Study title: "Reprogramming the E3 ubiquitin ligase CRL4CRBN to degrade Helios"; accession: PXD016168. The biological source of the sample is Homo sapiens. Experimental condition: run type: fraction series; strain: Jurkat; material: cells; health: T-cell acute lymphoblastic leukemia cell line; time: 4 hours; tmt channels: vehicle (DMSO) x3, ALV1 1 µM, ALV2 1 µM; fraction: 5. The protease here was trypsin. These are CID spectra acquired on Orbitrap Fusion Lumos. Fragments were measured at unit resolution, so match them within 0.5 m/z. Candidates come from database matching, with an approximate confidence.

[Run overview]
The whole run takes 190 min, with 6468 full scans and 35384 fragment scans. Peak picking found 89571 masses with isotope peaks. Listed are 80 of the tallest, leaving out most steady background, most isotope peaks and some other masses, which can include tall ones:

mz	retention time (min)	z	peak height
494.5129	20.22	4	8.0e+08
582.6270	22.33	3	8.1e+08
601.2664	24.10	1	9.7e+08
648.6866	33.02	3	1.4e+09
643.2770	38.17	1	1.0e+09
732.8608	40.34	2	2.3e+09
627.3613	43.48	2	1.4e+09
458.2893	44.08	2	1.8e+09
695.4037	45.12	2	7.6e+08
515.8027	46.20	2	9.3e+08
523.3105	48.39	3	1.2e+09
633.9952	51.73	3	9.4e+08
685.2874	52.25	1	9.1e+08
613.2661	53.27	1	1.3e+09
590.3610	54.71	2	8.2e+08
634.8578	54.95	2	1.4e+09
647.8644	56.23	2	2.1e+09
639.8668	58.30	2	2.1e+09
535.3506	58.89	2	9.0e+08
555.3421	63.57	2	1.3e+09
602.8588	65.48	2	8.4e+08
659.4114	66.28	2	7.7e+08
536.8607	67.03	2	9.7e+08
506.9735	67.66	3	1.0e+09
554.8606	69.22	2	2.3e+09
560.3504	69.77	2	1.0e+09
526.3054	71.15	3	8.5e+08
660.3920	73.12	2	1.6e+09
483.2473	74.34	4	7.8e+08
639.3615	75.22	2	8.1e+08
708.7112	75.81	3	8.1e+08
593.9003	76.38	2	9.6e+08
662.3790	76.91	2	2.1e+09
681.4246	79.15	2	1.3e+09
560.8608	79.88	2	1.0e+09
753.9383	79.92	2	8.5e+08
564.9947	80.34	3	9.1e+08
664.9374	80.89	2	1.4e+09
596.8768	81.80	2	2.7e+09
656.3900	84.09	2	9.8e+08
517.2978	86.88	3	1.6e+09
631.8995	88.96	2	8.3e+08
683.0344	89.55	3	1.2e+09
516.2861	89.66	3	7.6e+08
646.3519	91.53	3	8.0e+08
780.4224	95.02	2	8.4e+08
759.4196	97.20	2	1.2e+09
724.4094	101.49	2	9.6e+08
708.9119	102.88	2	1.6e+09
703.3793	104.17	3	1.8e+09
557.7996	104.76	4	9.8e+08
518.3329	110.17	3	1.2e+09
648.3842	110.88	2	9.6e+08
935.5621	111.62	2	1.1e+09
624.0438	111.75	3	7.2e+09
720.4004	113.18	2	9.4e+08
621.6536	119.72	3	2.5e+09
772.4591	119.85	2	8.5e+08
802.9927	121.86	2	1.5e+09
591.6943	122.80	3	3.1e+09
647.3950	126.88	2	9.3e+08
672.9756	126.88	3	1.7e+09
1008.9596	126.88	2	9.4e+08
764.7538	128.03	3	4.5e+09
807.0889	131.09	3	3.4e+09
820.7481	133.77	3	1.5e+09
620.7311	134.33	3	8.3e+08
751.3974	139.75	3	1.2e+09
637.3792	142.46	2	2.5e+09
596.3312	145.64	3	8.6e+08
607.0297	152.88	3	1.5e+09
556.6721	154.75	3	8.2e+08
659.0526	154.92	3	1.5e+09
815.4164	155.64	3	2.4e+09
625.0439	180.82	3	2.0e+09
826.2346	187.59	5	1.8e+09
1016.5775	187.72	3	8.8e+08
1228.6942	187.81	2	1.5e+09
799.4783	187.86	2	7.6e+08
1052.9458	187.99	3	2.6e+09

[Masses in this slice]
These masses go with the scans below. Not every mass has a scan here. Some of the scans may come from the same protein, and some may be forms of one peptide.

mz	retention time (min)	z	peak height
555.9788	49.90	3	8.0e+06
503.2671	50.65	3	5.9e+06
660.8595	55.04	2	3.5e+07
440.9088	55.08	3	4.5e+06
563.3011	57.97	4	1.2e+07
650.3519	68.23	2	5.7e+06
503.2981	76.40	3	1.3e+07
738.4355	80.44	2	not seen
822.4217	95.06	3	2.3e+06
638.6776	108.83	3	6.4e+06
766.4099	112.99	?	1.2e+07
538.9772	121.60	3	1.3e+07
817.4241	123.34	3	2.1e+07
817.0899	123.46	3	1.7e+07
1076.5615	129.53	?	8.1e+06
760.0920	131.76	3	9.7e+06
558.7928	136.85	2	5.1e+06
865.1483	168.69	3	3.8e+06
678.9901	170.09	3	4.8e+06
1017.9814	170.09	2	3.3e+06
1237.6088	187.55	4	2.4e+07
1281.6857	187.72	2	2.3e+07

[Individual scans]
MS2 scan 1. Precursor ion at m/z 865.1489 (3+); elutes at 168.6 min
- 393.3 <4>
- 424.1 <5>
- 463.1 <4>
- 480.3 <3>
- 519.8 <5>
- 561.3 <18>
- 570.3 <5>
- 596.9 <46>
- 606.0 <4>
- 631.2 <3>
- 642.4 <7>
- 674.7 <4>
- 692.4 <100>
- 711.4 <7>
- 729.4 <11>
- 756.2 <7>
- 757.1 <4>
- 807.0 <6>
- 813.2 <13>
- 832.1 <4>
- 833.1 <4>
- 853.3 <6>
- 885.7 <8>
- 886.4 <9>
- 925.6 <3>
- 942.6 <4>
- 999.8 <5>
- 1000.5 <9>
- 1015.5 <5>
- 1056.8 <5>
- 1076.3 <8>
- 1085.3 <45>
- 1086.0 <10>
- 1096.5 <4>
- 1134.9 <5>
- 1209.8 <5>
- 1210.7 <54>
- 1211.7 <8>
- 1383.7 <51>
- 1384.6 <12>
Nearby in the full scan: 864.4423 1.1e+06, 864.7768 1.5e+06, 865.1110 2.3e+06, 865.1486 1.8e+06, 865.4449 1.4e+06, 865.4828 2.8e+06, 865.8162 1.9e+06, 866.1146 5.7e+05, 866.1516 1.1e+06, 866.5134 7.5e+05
Leading candidate: [TMT6plex]-TPTISPVITAPPSSPVLDTSDIR (low, 60%)
Source protein: Protein bicaudal D homolog 1 (BICD1, Q96G01), if the peptide is right
Assigned peaks:
b4 642.4
y13++ 692.4
b5-H2O 711.4
b5 729.4
b7 925.6
y9 1015.5
b10 1210.7
b10 isotope 1211.7
y13 1383.7
y13 isotope 1384.6

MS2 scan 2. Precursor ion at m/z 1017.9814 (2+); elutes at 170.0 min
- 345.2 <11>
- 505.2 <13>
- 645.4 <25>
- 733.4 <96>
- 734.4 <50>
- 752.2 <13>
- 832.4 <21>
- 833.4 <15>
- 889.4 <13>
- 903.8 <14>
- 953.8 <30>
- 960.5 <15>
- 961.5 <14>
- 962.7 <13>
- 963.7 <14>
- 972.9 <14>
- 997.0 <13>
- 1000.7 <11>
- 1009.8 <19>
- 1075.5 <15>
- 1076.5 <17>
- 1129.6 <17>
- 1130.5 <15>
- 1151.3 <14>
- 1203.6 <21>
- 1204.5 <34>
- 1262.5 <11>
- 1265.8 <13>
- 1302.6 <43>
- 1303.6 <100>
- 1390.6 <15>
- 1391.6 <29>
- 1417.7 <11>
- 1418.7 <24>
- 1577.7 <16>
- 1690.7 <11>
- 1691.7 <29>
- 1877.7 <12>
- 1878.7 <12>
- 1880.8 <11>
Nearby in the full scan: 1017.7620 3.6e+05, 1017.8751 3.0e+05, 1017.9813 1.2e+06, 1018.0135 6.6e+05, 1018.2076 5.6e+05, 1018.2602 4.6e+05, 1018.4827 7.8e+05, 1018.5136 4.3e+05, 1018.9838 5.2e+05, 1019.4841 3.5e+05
Leading candidate: [TMT6plex]-DC[Carbamidomethyl]IDVGWWEGELNGR (very high, 99%)
Source protein: SH3 domain-containing kinase-binding protein 1 (SH3KBP1, Q96B97)
Assigned peaks:
b1 345.2
b2 505.2
y6 645.4
b4 733.4
b4 isotope 734.4
b5 832.4
b6 889.4
y8 960.5
precursor-NH3++ 1009.8
b7 1075.5
y9-NH3 1129.6
y9-NH3 isotope 1130.5
y10 1203.6
y11 1302.6
b9 1390.6
y12 1417.7
y14 1690.7

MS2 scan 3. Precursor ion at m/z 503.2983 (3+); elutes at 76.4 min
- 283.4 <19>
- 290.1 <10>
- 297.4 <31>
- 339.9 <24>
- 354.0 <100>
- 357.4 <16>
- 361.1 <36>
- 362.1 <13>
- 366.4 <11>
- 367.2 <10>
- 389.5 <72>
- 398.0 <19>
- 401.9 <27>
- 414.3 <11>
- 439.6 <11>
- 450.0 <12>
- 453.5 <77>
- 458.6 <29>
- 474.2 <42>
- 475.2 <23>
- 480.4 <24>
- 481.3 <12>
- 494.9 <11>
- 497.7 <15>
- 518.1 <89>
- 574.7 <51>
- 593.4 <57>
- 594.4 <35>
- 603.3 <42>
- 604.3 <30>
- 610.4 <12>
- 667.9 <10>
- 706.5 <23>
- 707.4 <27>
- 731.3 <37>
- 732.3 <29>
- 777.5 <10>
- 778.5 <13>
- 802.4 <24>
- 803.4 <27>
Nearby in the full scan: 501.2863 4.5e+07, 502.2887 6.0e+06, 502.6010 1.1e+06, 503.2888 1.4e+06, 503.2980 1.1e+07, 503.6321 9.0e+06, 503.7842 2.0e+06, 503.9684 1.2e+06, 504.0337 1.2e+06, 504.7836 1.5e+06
Leading candidate: [TMT6plex]-HLLIAQELADR (very high, 99%)
Source protein: G-protein-signaling modulator 1 (GPSM1, Q86YR5)
Assigned peaks:
y2 290.1
b3++ 297.4
b4++ 354.0
y3 361.1
y6++ 366.4
b5++ 389.5
y7++ 401.9
b6++ 453.5
y4 474.2
b2 480.4
b7++ 518.1
b8++ 574.7
b3 593.4
y5 603.3
b9++ 610.4
b10++ 667.9
b4 706.5
y6 731.3
b5 777.5
y7 802.4

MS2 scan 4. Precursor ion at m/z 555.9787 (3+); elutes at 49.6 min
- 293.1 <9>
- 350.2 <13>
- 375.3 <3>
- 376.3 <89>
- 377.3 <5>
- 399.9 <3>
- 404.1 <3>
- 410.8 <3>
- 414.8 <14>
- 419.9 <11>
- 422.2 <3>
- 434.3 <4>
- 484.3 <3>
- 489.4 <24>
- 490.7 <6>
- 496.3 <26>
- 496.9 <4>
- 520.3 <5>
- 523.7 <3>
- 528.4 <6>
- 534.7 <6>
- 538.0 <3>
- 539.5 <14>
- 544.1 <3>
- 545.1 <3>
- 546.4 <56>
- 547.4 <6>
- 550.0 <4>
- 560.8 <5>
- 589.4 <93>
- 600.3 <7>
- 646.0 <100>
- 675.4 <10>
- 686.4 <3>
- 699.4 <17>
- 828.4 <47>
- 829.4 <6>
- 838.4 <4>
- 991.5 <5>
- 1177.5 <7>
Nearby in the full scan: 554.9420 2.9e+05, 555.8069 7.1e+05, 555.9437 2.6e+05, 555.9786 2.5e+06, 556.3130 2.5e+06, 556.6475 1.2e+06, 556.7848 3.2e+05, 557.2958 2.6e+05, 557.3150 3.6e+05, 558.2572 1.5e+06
Leading candidate: [TMT6plex]-QNQVEYEGLK[TMT6plex] (very high, 99%)
Source protein: Protein bicaudal D homolog 1 (BICD1, Q96G01)
Assigned peaks:
b4++ 350.2
y1 376.3
y1 isotope 377.3
y5-H2O++ 410.8
b5++ 414.8
y5++ 419.9
y6++ 484.3
y2 489.4
b6++ 496.3
y3-H2O 528.4
y3 546.4
y3 isotope 547.4
precursor-H2O+++ 550.0
b7++ 560.8
b8++ 589.4
b3 600.3
b9++ 646.0
y4 675.4
b4 699.4
b5 828.4
b5 isotope 829.4
y5 838.4
b6 991.5
b8 1177.5

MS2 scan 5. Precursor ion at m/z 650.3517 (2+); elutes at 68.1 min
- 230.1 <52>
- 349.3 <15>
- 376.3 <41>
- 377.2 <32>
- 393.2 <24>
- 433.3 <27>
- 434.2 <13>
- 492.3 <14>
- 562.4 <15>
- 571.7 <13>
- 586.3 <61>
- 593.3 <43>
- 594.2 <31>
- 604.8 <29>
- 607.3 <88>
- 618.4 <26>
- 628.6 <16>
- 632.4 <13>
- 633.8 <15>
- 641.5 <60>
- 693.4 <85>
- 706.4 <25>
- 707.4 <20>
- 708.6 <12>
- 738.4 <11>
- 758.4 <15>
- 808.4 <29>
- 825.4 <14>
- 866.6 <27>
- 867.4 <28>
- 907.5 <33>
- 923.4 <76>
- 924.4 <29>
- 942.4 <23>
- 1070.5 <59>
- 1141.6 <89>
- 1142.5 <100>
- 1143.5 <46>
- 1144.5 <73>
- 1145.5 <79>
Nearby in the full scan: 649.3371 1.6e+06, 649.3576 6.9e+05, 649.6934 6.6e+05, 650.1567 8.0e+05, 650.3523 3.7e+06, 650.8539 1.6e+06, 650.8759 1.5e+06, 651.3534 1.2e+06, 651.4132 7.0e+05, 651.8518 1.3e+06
Leading candidate: [TMT6plex]-FGC[Carbamidomethyl]LC[Carbamidomethyl]GK[TMT6plex] (very high, 99%)
Source protein: Zinc finger and BTB domain-containing protein 9 (ZBTB9, Q96C00)
Assigned peaks:
a1 349.3
y1 376.3
y2 433.3
b2 434.2
y3 593.3
precursor-H2O++ 641.5
y4 706.4
b4 707.4
y5 866.6
b5 867.4
y6 923.4

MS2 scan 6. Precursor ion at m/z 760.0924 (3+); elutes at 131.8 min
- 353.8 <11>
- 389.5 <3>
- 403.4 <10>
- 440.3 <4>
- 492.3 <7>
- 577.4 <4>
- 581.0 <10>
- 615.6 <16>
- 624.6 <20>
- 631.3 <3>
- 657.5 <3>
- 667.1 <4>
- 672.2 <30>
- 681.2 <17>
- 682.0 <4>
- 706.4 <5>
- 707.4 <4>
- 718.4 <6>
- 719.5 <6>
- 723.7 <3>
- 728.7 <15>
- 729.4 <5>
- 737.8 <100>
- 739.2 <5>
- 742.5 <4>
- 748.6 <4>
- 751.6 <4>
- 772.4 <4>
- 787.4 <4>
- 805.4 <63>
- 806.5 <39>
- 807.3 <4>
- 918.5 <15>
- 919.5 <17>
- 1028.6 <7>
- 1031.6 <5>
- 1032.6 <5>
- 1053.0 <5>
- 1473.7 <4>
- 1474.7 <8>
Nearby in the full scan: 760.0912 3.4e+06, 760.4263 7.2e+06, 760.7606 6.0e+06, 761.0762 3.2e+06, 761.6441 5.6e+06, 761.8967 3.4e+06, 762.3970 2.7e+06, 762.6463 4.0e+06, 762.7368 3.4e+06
Leading candidate: [TMT6plex]-PLHEVPSGNSLLSSETILR (very high, 99%)
Source protein: SH3 domain-containing kinase-binding protein 1 (SH3KBP1, Q96B97)
Assigned peaks:
b4++ 353.8
b5++ or y7++ 403.4
b2 440.3
b3 577.4
b9++ 581.0
b10-H2O++ 615.6
b10++ 624.6
y5 631.3
b11-H2O++ 672.2
b11++ 681.2
b4 706.4
y6 718.4
y14++ or b12++ 737.8
y7 or b5 805.4
y8 918.5
b8-H2O 1028.6
y9 1031.6

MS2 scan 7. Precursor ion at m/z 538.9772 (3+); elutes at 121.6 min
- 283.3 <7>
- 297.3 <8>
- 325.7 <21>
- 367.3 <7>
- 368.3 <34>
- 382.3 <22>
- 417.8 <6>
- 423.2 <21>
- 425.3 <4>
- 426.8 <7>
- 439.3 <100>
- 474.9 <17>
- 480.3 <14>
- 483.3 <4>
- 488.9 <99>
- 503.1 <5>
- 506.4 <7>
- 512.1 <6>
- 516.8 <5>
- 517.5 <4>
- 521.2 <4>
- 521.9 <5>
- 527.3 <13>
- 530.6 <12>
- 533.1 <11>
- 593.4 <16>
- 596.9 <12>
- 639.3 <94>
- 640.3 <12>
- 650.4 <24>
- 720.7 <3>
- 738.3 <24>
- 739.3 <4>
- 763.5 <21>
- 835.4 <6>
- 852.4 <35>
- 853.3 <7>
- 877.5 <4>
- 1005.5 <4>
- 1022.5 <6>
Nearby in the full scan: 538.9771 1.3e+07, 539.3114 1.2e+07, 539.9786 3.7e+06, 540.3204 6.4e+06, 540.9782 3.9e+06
Leading candidate: [TMT6plex]-YSIGLLDM[Oxidation]TK[TMT6plex] (very high, 98%)
Source protein: Cone cGMP-specific 3',5'-cyclic phosphodiesterase subunit alpha' (PDE6C, P51160)
Assigned peaks:
b4++ 325.7
b5++ 382.3
y5-H2O++ 417.8
y5++ 426.8
b2 480.3
y6++ 483.3
y7++ 512.1
precursor-H2O+++ 533.1
b3 593.4
b4 650.4
b5 763.5
y5 852.4
y5 isotope 853.3
y7 1022.5

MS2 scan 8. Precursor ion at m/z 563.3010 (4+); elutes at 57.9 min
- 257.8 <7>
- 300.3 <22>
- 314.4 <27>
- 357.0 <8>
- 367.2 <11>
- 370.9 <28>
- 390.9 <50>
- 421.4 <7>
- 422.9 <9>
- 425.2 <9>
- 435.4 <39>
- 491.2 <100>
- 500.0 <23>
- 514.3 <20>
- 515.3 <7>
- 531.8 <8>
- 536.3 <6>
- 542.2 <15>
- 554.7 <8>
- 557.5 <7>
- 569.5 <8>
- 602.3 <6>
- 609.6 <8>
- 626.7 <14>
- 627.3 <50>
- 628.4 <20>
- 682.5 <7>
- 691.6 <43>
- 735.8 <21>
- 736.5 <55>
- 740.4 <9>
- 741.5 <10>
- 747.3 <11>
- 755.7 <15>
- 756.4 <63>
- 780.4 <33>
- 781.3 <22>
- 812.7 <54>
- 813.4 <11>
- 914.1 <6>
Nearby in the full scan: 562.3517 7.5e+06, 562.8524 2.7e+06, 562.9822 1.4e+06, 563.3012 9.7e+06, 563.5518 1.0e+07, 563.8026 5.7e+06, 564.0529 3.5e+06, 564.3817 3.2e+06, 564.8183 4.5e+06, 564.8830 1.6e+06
Leading candidate: [TMT6plex]-HFLLEEDK[TMT6plex]PEEPTAH (very high, 99%)
Source protein: Fatty acid synthase (FASN, P49327)
Assigned peaks:
b2++ 257.8
b3++ 314.4
b1 367.2
b4++ 370.9
y7++ 390.9
y4 425.2
b5++ 435.4
b8+++ 491.2
b6++ 500.0
b2 514.3
b2 isotope 515.3
y5-H2O 536.3
y12+++ 542.2
b7++ 557.5
y8++ 569.5
b11+++ 609.6
y9++ 626.7
b3 627.3
b3 isotope 628.4
y10-H2O++ 682.5
y10++ 691.6
b8++ 735.8
b4 740.4
y11++ 756.4
y7 780.4
y12++ 812.7

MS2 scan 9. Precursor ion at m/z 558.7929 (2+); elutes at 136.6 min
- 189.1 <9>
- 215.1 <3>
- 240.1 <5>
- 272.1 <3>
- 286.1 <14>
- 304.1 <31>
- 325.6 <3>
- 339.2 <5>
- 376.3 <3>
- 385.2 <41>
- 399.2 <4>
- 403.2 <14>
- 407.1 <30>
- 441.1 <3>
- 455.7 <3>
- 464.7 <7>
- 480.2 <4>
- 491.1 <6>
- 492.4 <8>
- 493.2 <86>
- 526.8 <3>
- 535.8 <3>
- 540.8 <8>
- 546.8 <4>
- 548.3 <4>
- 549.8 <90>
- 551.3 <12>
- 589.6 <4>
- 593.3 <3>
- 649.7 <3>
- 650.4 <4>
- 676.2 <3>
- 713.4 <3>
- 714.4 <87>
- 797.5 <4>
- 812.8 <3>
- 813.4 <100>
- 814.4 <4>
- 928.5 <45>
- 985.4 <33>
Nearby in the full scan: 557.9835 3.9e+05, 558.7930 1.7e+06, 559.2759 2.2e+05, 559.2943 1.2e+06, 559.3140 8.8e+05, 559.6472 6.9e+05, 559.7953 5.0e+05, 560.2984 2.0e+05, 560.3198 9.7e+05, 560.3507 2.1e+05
Leading candidate: unassigned

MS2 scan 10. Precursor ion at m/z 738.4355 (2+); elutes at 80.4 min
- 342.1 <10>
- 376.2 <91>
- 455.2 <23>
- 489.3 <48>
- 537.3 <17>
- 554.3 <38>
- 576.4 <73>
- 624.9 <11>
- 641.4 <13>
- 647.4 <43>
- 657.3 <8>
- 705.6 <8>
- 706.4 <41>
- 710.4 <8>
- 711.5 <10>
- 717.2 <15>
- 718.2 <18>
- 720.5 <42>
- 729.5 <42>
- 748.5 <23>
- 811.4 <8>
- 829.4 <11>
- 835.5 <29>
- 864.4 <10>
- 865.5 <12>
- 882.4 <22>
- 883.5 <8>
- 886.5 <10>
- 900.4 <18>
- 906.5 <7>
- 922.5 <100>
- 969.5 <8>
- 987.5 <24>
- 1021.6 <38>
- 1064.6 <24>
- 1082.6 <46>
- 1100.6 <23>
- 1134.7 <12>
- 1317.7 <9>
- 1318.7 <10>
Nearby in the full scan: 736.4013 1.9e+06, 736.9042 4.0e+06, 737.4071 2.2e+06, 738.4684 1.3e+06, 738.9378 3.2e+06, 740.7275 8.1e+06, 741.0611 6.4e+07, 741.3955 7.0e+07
Leading candidate: NLNLVSSTASIK[TMT6plex] (very high, 99%)
Source protein: Rho GTPase-activating protein 35 (ARHGAP35, Q9NRY4)
Assigned peaks:
b3 342.1
y1 376.2
b4 455.2
y2 489.3
b5-NH3 537.3
b5 554.3
y3 576.4
y10++ 624.9
b6 641.4
y4 647.4
b7-H2O 710.4
precursor-H2O++ 729.5
y5 748.5
b8-H2O 811.4
b8 829.4
y6 835.5
b9-H2O 882.4
b9-H2O isotope 883.5
b9 900.4
y7 922.5
b10-H2O 969.5
b10 987.5
y8 1021.6
b11-H2O 1082.6
b11 1100.6
y9 1134.7

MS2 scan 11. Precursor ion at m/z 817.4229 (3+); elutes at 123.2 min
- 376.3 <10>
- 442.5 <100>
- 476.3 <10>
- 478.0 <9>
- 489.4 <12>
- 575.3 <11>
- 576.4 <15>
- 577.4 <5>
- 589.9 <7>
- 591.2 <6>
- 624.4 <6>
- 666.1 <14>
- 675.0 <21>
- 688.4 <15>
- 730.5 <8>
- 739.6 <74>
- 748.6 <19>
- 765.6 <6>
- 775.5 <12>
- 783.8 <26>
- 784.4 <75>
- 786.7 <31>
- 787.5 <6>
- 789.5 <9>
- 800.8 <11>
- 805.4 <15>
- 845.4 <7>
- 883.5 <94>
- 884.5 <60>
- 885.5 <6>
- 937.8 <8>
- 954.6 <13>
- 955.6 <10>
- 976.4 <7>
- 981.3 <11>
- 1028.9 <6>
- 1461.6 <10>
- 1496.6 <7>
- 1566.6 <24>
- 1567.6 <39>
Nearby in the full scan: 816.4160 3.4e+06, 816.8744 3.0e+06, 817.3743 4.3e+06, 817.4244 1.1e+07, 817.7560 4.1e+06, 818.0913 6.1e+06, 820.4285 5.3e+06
Leading candidate: [TMT6plex]-AGSDGDIMDSSTEAPPISIK[TMT6plex] via the M+1 peak (high, 90%)
Source protein: Capping protein, Arp2/3 and myosin-I linker protein 2 (CARMIL2, Q6F5E8)
Assigned peaks:
y1 376.3
y6++ 442.5
y7++ 478.0
y2 489.4
y3 576.4
y3 isotope 577.4
b10++ 589.9
b11-H2O++ 624.4
b12-H2O++ 675.0
b13-H2O++ 739.6
b13++ 748.6
b14++ 783.8
y5 786.7
b7 845.4
y6 883.5
y6 isotope 884.5
b17++ 937.8
y7 954.6
y7 isotope 955.6
b8 976.4
b18++ 981.3
b14 1566.6

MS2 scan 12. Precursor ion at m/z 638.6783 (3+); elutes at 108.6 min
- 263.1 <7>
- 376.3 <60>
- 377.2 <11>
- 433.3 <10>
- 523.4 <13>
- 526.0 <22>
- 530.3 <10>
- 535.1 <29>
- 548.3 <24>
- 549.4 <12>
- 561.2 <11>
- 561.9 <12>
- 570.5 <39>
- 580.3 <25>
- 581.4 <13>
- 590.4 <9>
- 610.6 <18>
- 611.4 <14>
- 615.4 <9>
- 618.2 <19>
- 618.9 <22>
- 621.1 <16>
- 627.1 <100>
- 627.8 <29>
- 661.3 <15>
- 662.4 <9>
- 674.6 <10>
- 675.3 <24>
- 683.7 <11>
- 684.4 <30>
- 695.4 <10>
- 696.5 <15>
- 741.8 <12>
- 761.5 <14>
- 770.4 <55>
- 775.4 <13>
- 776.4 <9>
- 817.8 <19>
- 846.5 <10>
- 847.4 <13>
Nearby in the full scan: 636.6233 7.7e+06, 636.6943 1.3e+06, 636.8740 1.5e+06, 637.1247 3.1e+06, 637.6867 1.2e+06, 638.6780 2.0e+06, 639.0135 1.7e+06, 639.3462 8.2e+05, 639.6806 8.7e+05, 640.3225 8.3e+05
Leading candidate: VYATILNAGTNTDGFK[TMT6plex] (very high, 99%)
Source protein: Fatty acid synthase (FASN, P49327)
Assigned peaks:
b2 263.1
y1 376.3
y1 isotope 377.2
y2 523.4
b5-H2O 530.3
y8++ 535.1
b5 548.3
y9++ 570.5
y3 580.3
y10++ 627.1
b6 661.3
y4 695.4
b14++ 696.5
b7 775.4
b8 846.5

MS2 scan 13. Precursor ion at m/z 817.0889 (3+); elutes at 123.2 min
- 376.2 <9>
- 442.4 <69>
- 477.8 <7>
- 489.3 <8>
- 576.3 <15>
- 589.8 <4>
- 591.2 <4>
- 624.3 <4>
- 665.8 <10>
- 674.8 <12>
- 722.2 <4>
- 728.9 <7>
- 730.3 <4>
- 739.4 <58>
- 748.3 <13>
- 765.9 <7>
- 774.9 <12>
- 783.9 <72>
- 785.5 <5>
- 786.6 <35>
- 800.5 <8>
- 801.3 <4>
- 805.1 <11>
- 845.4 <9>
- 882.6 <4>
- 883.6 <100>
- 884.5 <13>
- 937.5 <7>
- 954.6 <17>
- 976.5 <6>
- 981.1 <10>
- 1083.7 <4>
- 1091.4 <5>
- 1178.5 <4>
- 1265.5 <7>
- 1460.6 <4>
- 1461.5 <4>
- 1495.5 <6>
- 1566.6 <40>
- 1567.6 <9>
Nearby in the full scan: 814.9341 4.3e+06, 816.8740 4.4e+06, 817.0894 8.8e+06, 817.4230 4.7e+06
Leading candidate: [TMT6plex]-AGSDGDIMDSSTEAPPISIK[TMT6plex] (very high, 99%)
Source protein: Capping protein, Arp2/3 and myosin-I linker protein 2 (CARMIL2, Q6F5E8)
Assigned peaks:
y1 376.2
y6++ 442.4
y7++ 477.8
y2 489.3
y3 576.3
b10++ 589.8
b11-H2O++ 624.3
b12-H2O++ 674.8
b13-H2O++ 739.4
b13++ 748.3
b14-H2O++ 774.9
b14++ 783.9
y5 786.6
b7 845.4
y6 883.6
y6 isotope 884.5
y7 954.6
b8 976.5
b18++ 981.1
y8 1083.7
b9 1091.4
b10 1178.5
b11 1265.5
b13 1495.5
b14 1566.6
b14 isotope 1567.6

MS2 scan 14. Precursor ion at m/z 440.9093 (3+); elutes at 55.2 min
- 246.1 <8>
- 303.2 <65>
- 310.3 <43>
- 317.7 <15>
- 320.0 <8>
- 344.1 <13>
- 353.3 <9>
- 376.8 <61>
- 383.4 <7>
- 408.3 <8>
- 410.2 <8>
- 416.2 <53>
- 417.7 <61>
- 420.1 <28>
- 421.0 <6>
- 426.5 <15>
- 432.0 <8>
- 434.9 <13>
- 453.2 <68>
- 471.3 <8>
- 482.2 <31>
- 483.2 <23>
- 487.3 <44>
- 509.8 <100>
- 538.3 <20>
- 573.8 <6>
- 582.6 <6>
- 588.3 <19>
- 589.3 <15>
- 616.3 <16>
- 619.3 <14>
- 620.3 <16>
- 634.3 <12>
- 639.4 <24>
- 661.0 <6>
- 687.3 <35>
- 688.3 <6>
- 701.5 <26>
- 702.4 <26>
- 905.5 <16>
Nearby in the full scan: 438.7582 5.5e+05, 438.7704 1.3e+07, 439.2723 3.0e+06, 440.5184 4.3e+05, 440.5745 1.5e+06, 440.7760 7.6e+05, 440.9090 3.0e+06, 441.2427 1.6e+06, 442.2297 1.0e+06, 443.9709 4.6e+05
Leading candidate: [TMT6plex]-GEAEAFAIGAR (very high, 99%)
Source protein: Flotillin-1 (FLOT1, O75955)
Assigned peaks:
y2 246.1
y3 303.2
y6++ 317.7
b5++ 344.1
y7++ 353.3
y4 or b2 416.2
y8++ or b6++ 417.7
precursor-H2O+++ 434.9
y9++ or b7++ 453.2
y5 or b3 487.3
b8++ 509.8
b9++ 538.3
b10++ 573.8
a4 588.3
b4 616.3
y6 634.3
b5 687.3
b5 isotope 688.3
y9 or b7 905.5

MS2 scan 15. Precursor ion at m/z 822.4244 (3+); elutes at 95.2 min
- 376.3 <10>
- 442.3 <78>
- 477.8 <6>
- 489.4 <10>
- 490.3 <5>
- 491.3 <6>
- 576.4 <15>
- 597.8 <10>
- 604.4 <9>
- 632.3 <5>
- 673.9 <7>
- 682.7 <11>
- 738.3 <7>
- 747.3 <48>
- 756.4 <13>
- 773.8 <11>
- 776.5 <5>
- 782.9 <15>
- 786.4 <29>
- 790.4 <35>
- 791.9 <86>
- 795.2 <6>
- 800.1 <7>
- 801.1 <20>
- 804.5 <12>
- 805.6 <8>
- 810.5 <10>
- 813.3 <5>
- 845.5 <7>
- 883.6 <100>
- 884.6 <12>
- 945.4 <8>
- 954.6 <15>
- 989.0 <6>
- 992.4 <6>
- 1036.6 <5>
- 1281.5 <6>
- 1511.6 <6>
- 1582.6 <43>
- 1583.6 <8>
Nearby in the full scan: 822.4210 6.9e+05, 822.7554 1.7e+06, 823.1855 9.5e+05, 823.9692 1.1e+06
Against scan 13, the neutral mass is about 16.01 Da heavier. Shared peaks include that scan's y1, y2, y3, y5, y6, y6++, y7 and y7++. Moved by the same mass, divided by the ion's charge: scan 13's b8 to 992.4, b10++ to 597.8, b11 to 1281.5, b13 to 1511.6, b13++ to 756.4.
Leading candidate: [TMT6plex]-AGSDGDIM[Oxidation]DSSTEAPPISIK[TMT6plex] (high, 90%)
Source protein: Capping protein, Arp2/3 and myosin-I linker protein 2 (CARMIL2, Q6F5E8)
Assigned peaks:
y1 376.3
y6++ 442.3
y7++ 477.8
y2 489.4
y3 576.4
b10++ 597.8
b11-H2O++ 632.3
b12-H2O++ 682.7
b13-H2O++ 747.3
b13++ 756.4
b14-H2O++ 782.9
y5 786.4
b14++ 791.9
b7 845.5
y6 883.6
y6 isotope 884.6
b17++ 945.4
y7 954.6
b18++ 989.0
b8 992.4
b19-H2O++ 1036.6
b11 1281.5
b13 1511.6
b14 1582.6
b14 isotope 1583.6

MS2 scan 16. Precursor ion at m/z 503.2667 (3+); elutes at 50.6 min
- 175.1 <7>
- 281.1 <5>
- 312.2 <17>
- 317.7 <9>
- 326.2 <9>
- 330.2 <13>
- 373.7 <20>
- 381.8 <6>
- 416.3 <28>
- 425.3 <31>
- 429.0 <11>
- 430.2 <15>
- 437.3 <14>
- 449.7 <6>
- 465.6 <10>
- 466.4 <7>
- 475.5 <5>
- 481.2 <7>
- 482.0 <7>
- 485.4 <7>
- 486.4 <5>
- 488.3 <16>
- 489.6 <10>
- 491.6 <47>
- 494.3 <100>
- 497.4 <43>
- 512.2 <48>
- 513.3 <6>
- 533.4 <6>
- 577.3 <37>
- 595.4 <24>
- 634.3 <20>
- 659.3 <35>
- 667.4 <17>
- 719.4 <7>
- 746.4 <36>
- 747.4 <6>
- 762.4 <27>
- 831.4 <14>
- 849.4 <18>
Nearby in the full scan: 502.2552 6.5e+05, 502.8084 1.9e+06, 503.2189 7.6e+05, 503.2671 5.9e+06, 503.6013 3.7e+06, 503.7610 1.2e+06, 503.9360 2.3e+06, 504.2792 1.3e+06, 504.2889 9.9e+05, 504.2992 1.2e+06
Leading candidate: [TMT6plex]-EAFGQSFSIHR (very high, 99%)
Source protein: Protein bicaudal D homolog 1 (BICD1, Q96G01)
Assigned peaks:
y1 175.1
y2 312.2
b4++ 317.7
y5++ 330.2
y6++ 373.7
b5++ 381.8
b6-H2O++ 416.3
y3 425.3
b2 430.2
y8++ 466.4
precursor-H2O+++ 497.4
y4 512.2
y4 isotope 513.3
b8-H2O++ 533.4
b3 577.3
b4 634.3
y5 659.3
b10++ 667.4
y6 746.4
y6 isotope 747.4
b5 762.4
b6-H2O 831.4
b6 849.4

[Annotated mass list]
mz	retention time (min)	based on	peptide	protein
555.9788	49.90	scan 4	[TMT6plex]-QNQVEYEGLK[TMT6plex]	BICD1
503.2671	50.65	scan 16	[TMT6plex]-EAFGQSFSIHR	BICD1
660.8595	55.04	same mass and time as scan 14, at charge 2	[TMT6plex]-GEAEAFAIGAR	FLOT1
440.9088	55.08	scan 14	[TMT6plex]-GEAEAFAIGAR	FLOT1
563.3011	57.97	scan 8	[TMT6plex]-HFLLEEDK[TMT6plex]PEEPTAH	FASN
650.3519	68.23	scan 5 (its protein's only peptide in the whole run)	[TMT6plex]-FGC[Carbamidomethyl]LC[Carbamidomethyl]GK[TMT6plex]	ZBTB9 (rests on one peptide)
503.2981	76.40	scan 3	[TMT6plex]-HLLIAQELADR	GPSM1
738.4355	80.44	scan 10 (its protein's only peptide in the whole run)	NLNLVSSTASIK[TMT6plex]	ARHGAP35 (rests on one peptide)
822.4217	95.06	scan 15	[TMT6plex]-AGSDGDIM[Oxidation]DSSTEAPPISIK[TMT6plex]	CARMIL2
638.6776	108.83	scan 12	VYATILNAGTNTDGFK[TMT6plex]	FASN
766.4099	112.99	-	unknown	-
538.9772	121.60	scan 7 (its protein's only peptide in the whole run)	[TMT6plex]-YSIGLLDM[Oxidation]TK[TMT6plex]	PDE6C (rests on one peptide)
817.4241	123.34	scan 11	[TMT6plex]-AGSDGDIMDSSTEAPPISIK[TMT6plex] via the M+1 peak	CARMIL2
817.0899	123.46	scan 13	[TMT6plex]-AGSDGDIMDSSTEAPPISIK[TMT6plex]	CARMIL2
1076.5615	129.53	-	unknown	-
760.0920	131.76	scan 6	[TMT6plex]-PLHEVPSGNSLLSSETILR	SH3KBP1
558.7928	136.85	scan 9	unknown	-
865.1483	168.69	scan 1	[TMT6plex]-TPTISPVITAPPSSPVLDTSDIR (uncertain)	BICD1, if the peptide is right
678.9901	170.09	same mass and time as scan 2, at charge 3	[TMT6plex]-DC[Carbamidomethyl]IDVGWWEGELNGR	SH3KBP1
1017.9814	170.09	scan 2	[TMT6plex]-DC[Carbamidomethyl]IDVGWWEGELNGR	SH3KBP1
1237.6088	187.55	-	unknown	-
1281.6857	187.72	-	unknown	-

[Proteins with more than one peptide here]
- Scans 2 and 6: 2 peptides of SH3 domain-containing kinase-binding protein 1 (SH3KBP1, Q96B97). These scans cover residues 73-91 and 300-314 of its 665 residues.
- Scans 4 and 16: 2 peptides of Protein bicaudal D homolog 1 (BICD1, Q96G01). These scans cover residues 71-81 and 191-200 of its 975 residues. Scan 1 may belong here too.
- Scans 8 and 12: 2 peptides of Fatty acid synthase (FASN, P49327). These scans cover residues 242-257 and 1516-1530 of its 2511 residues.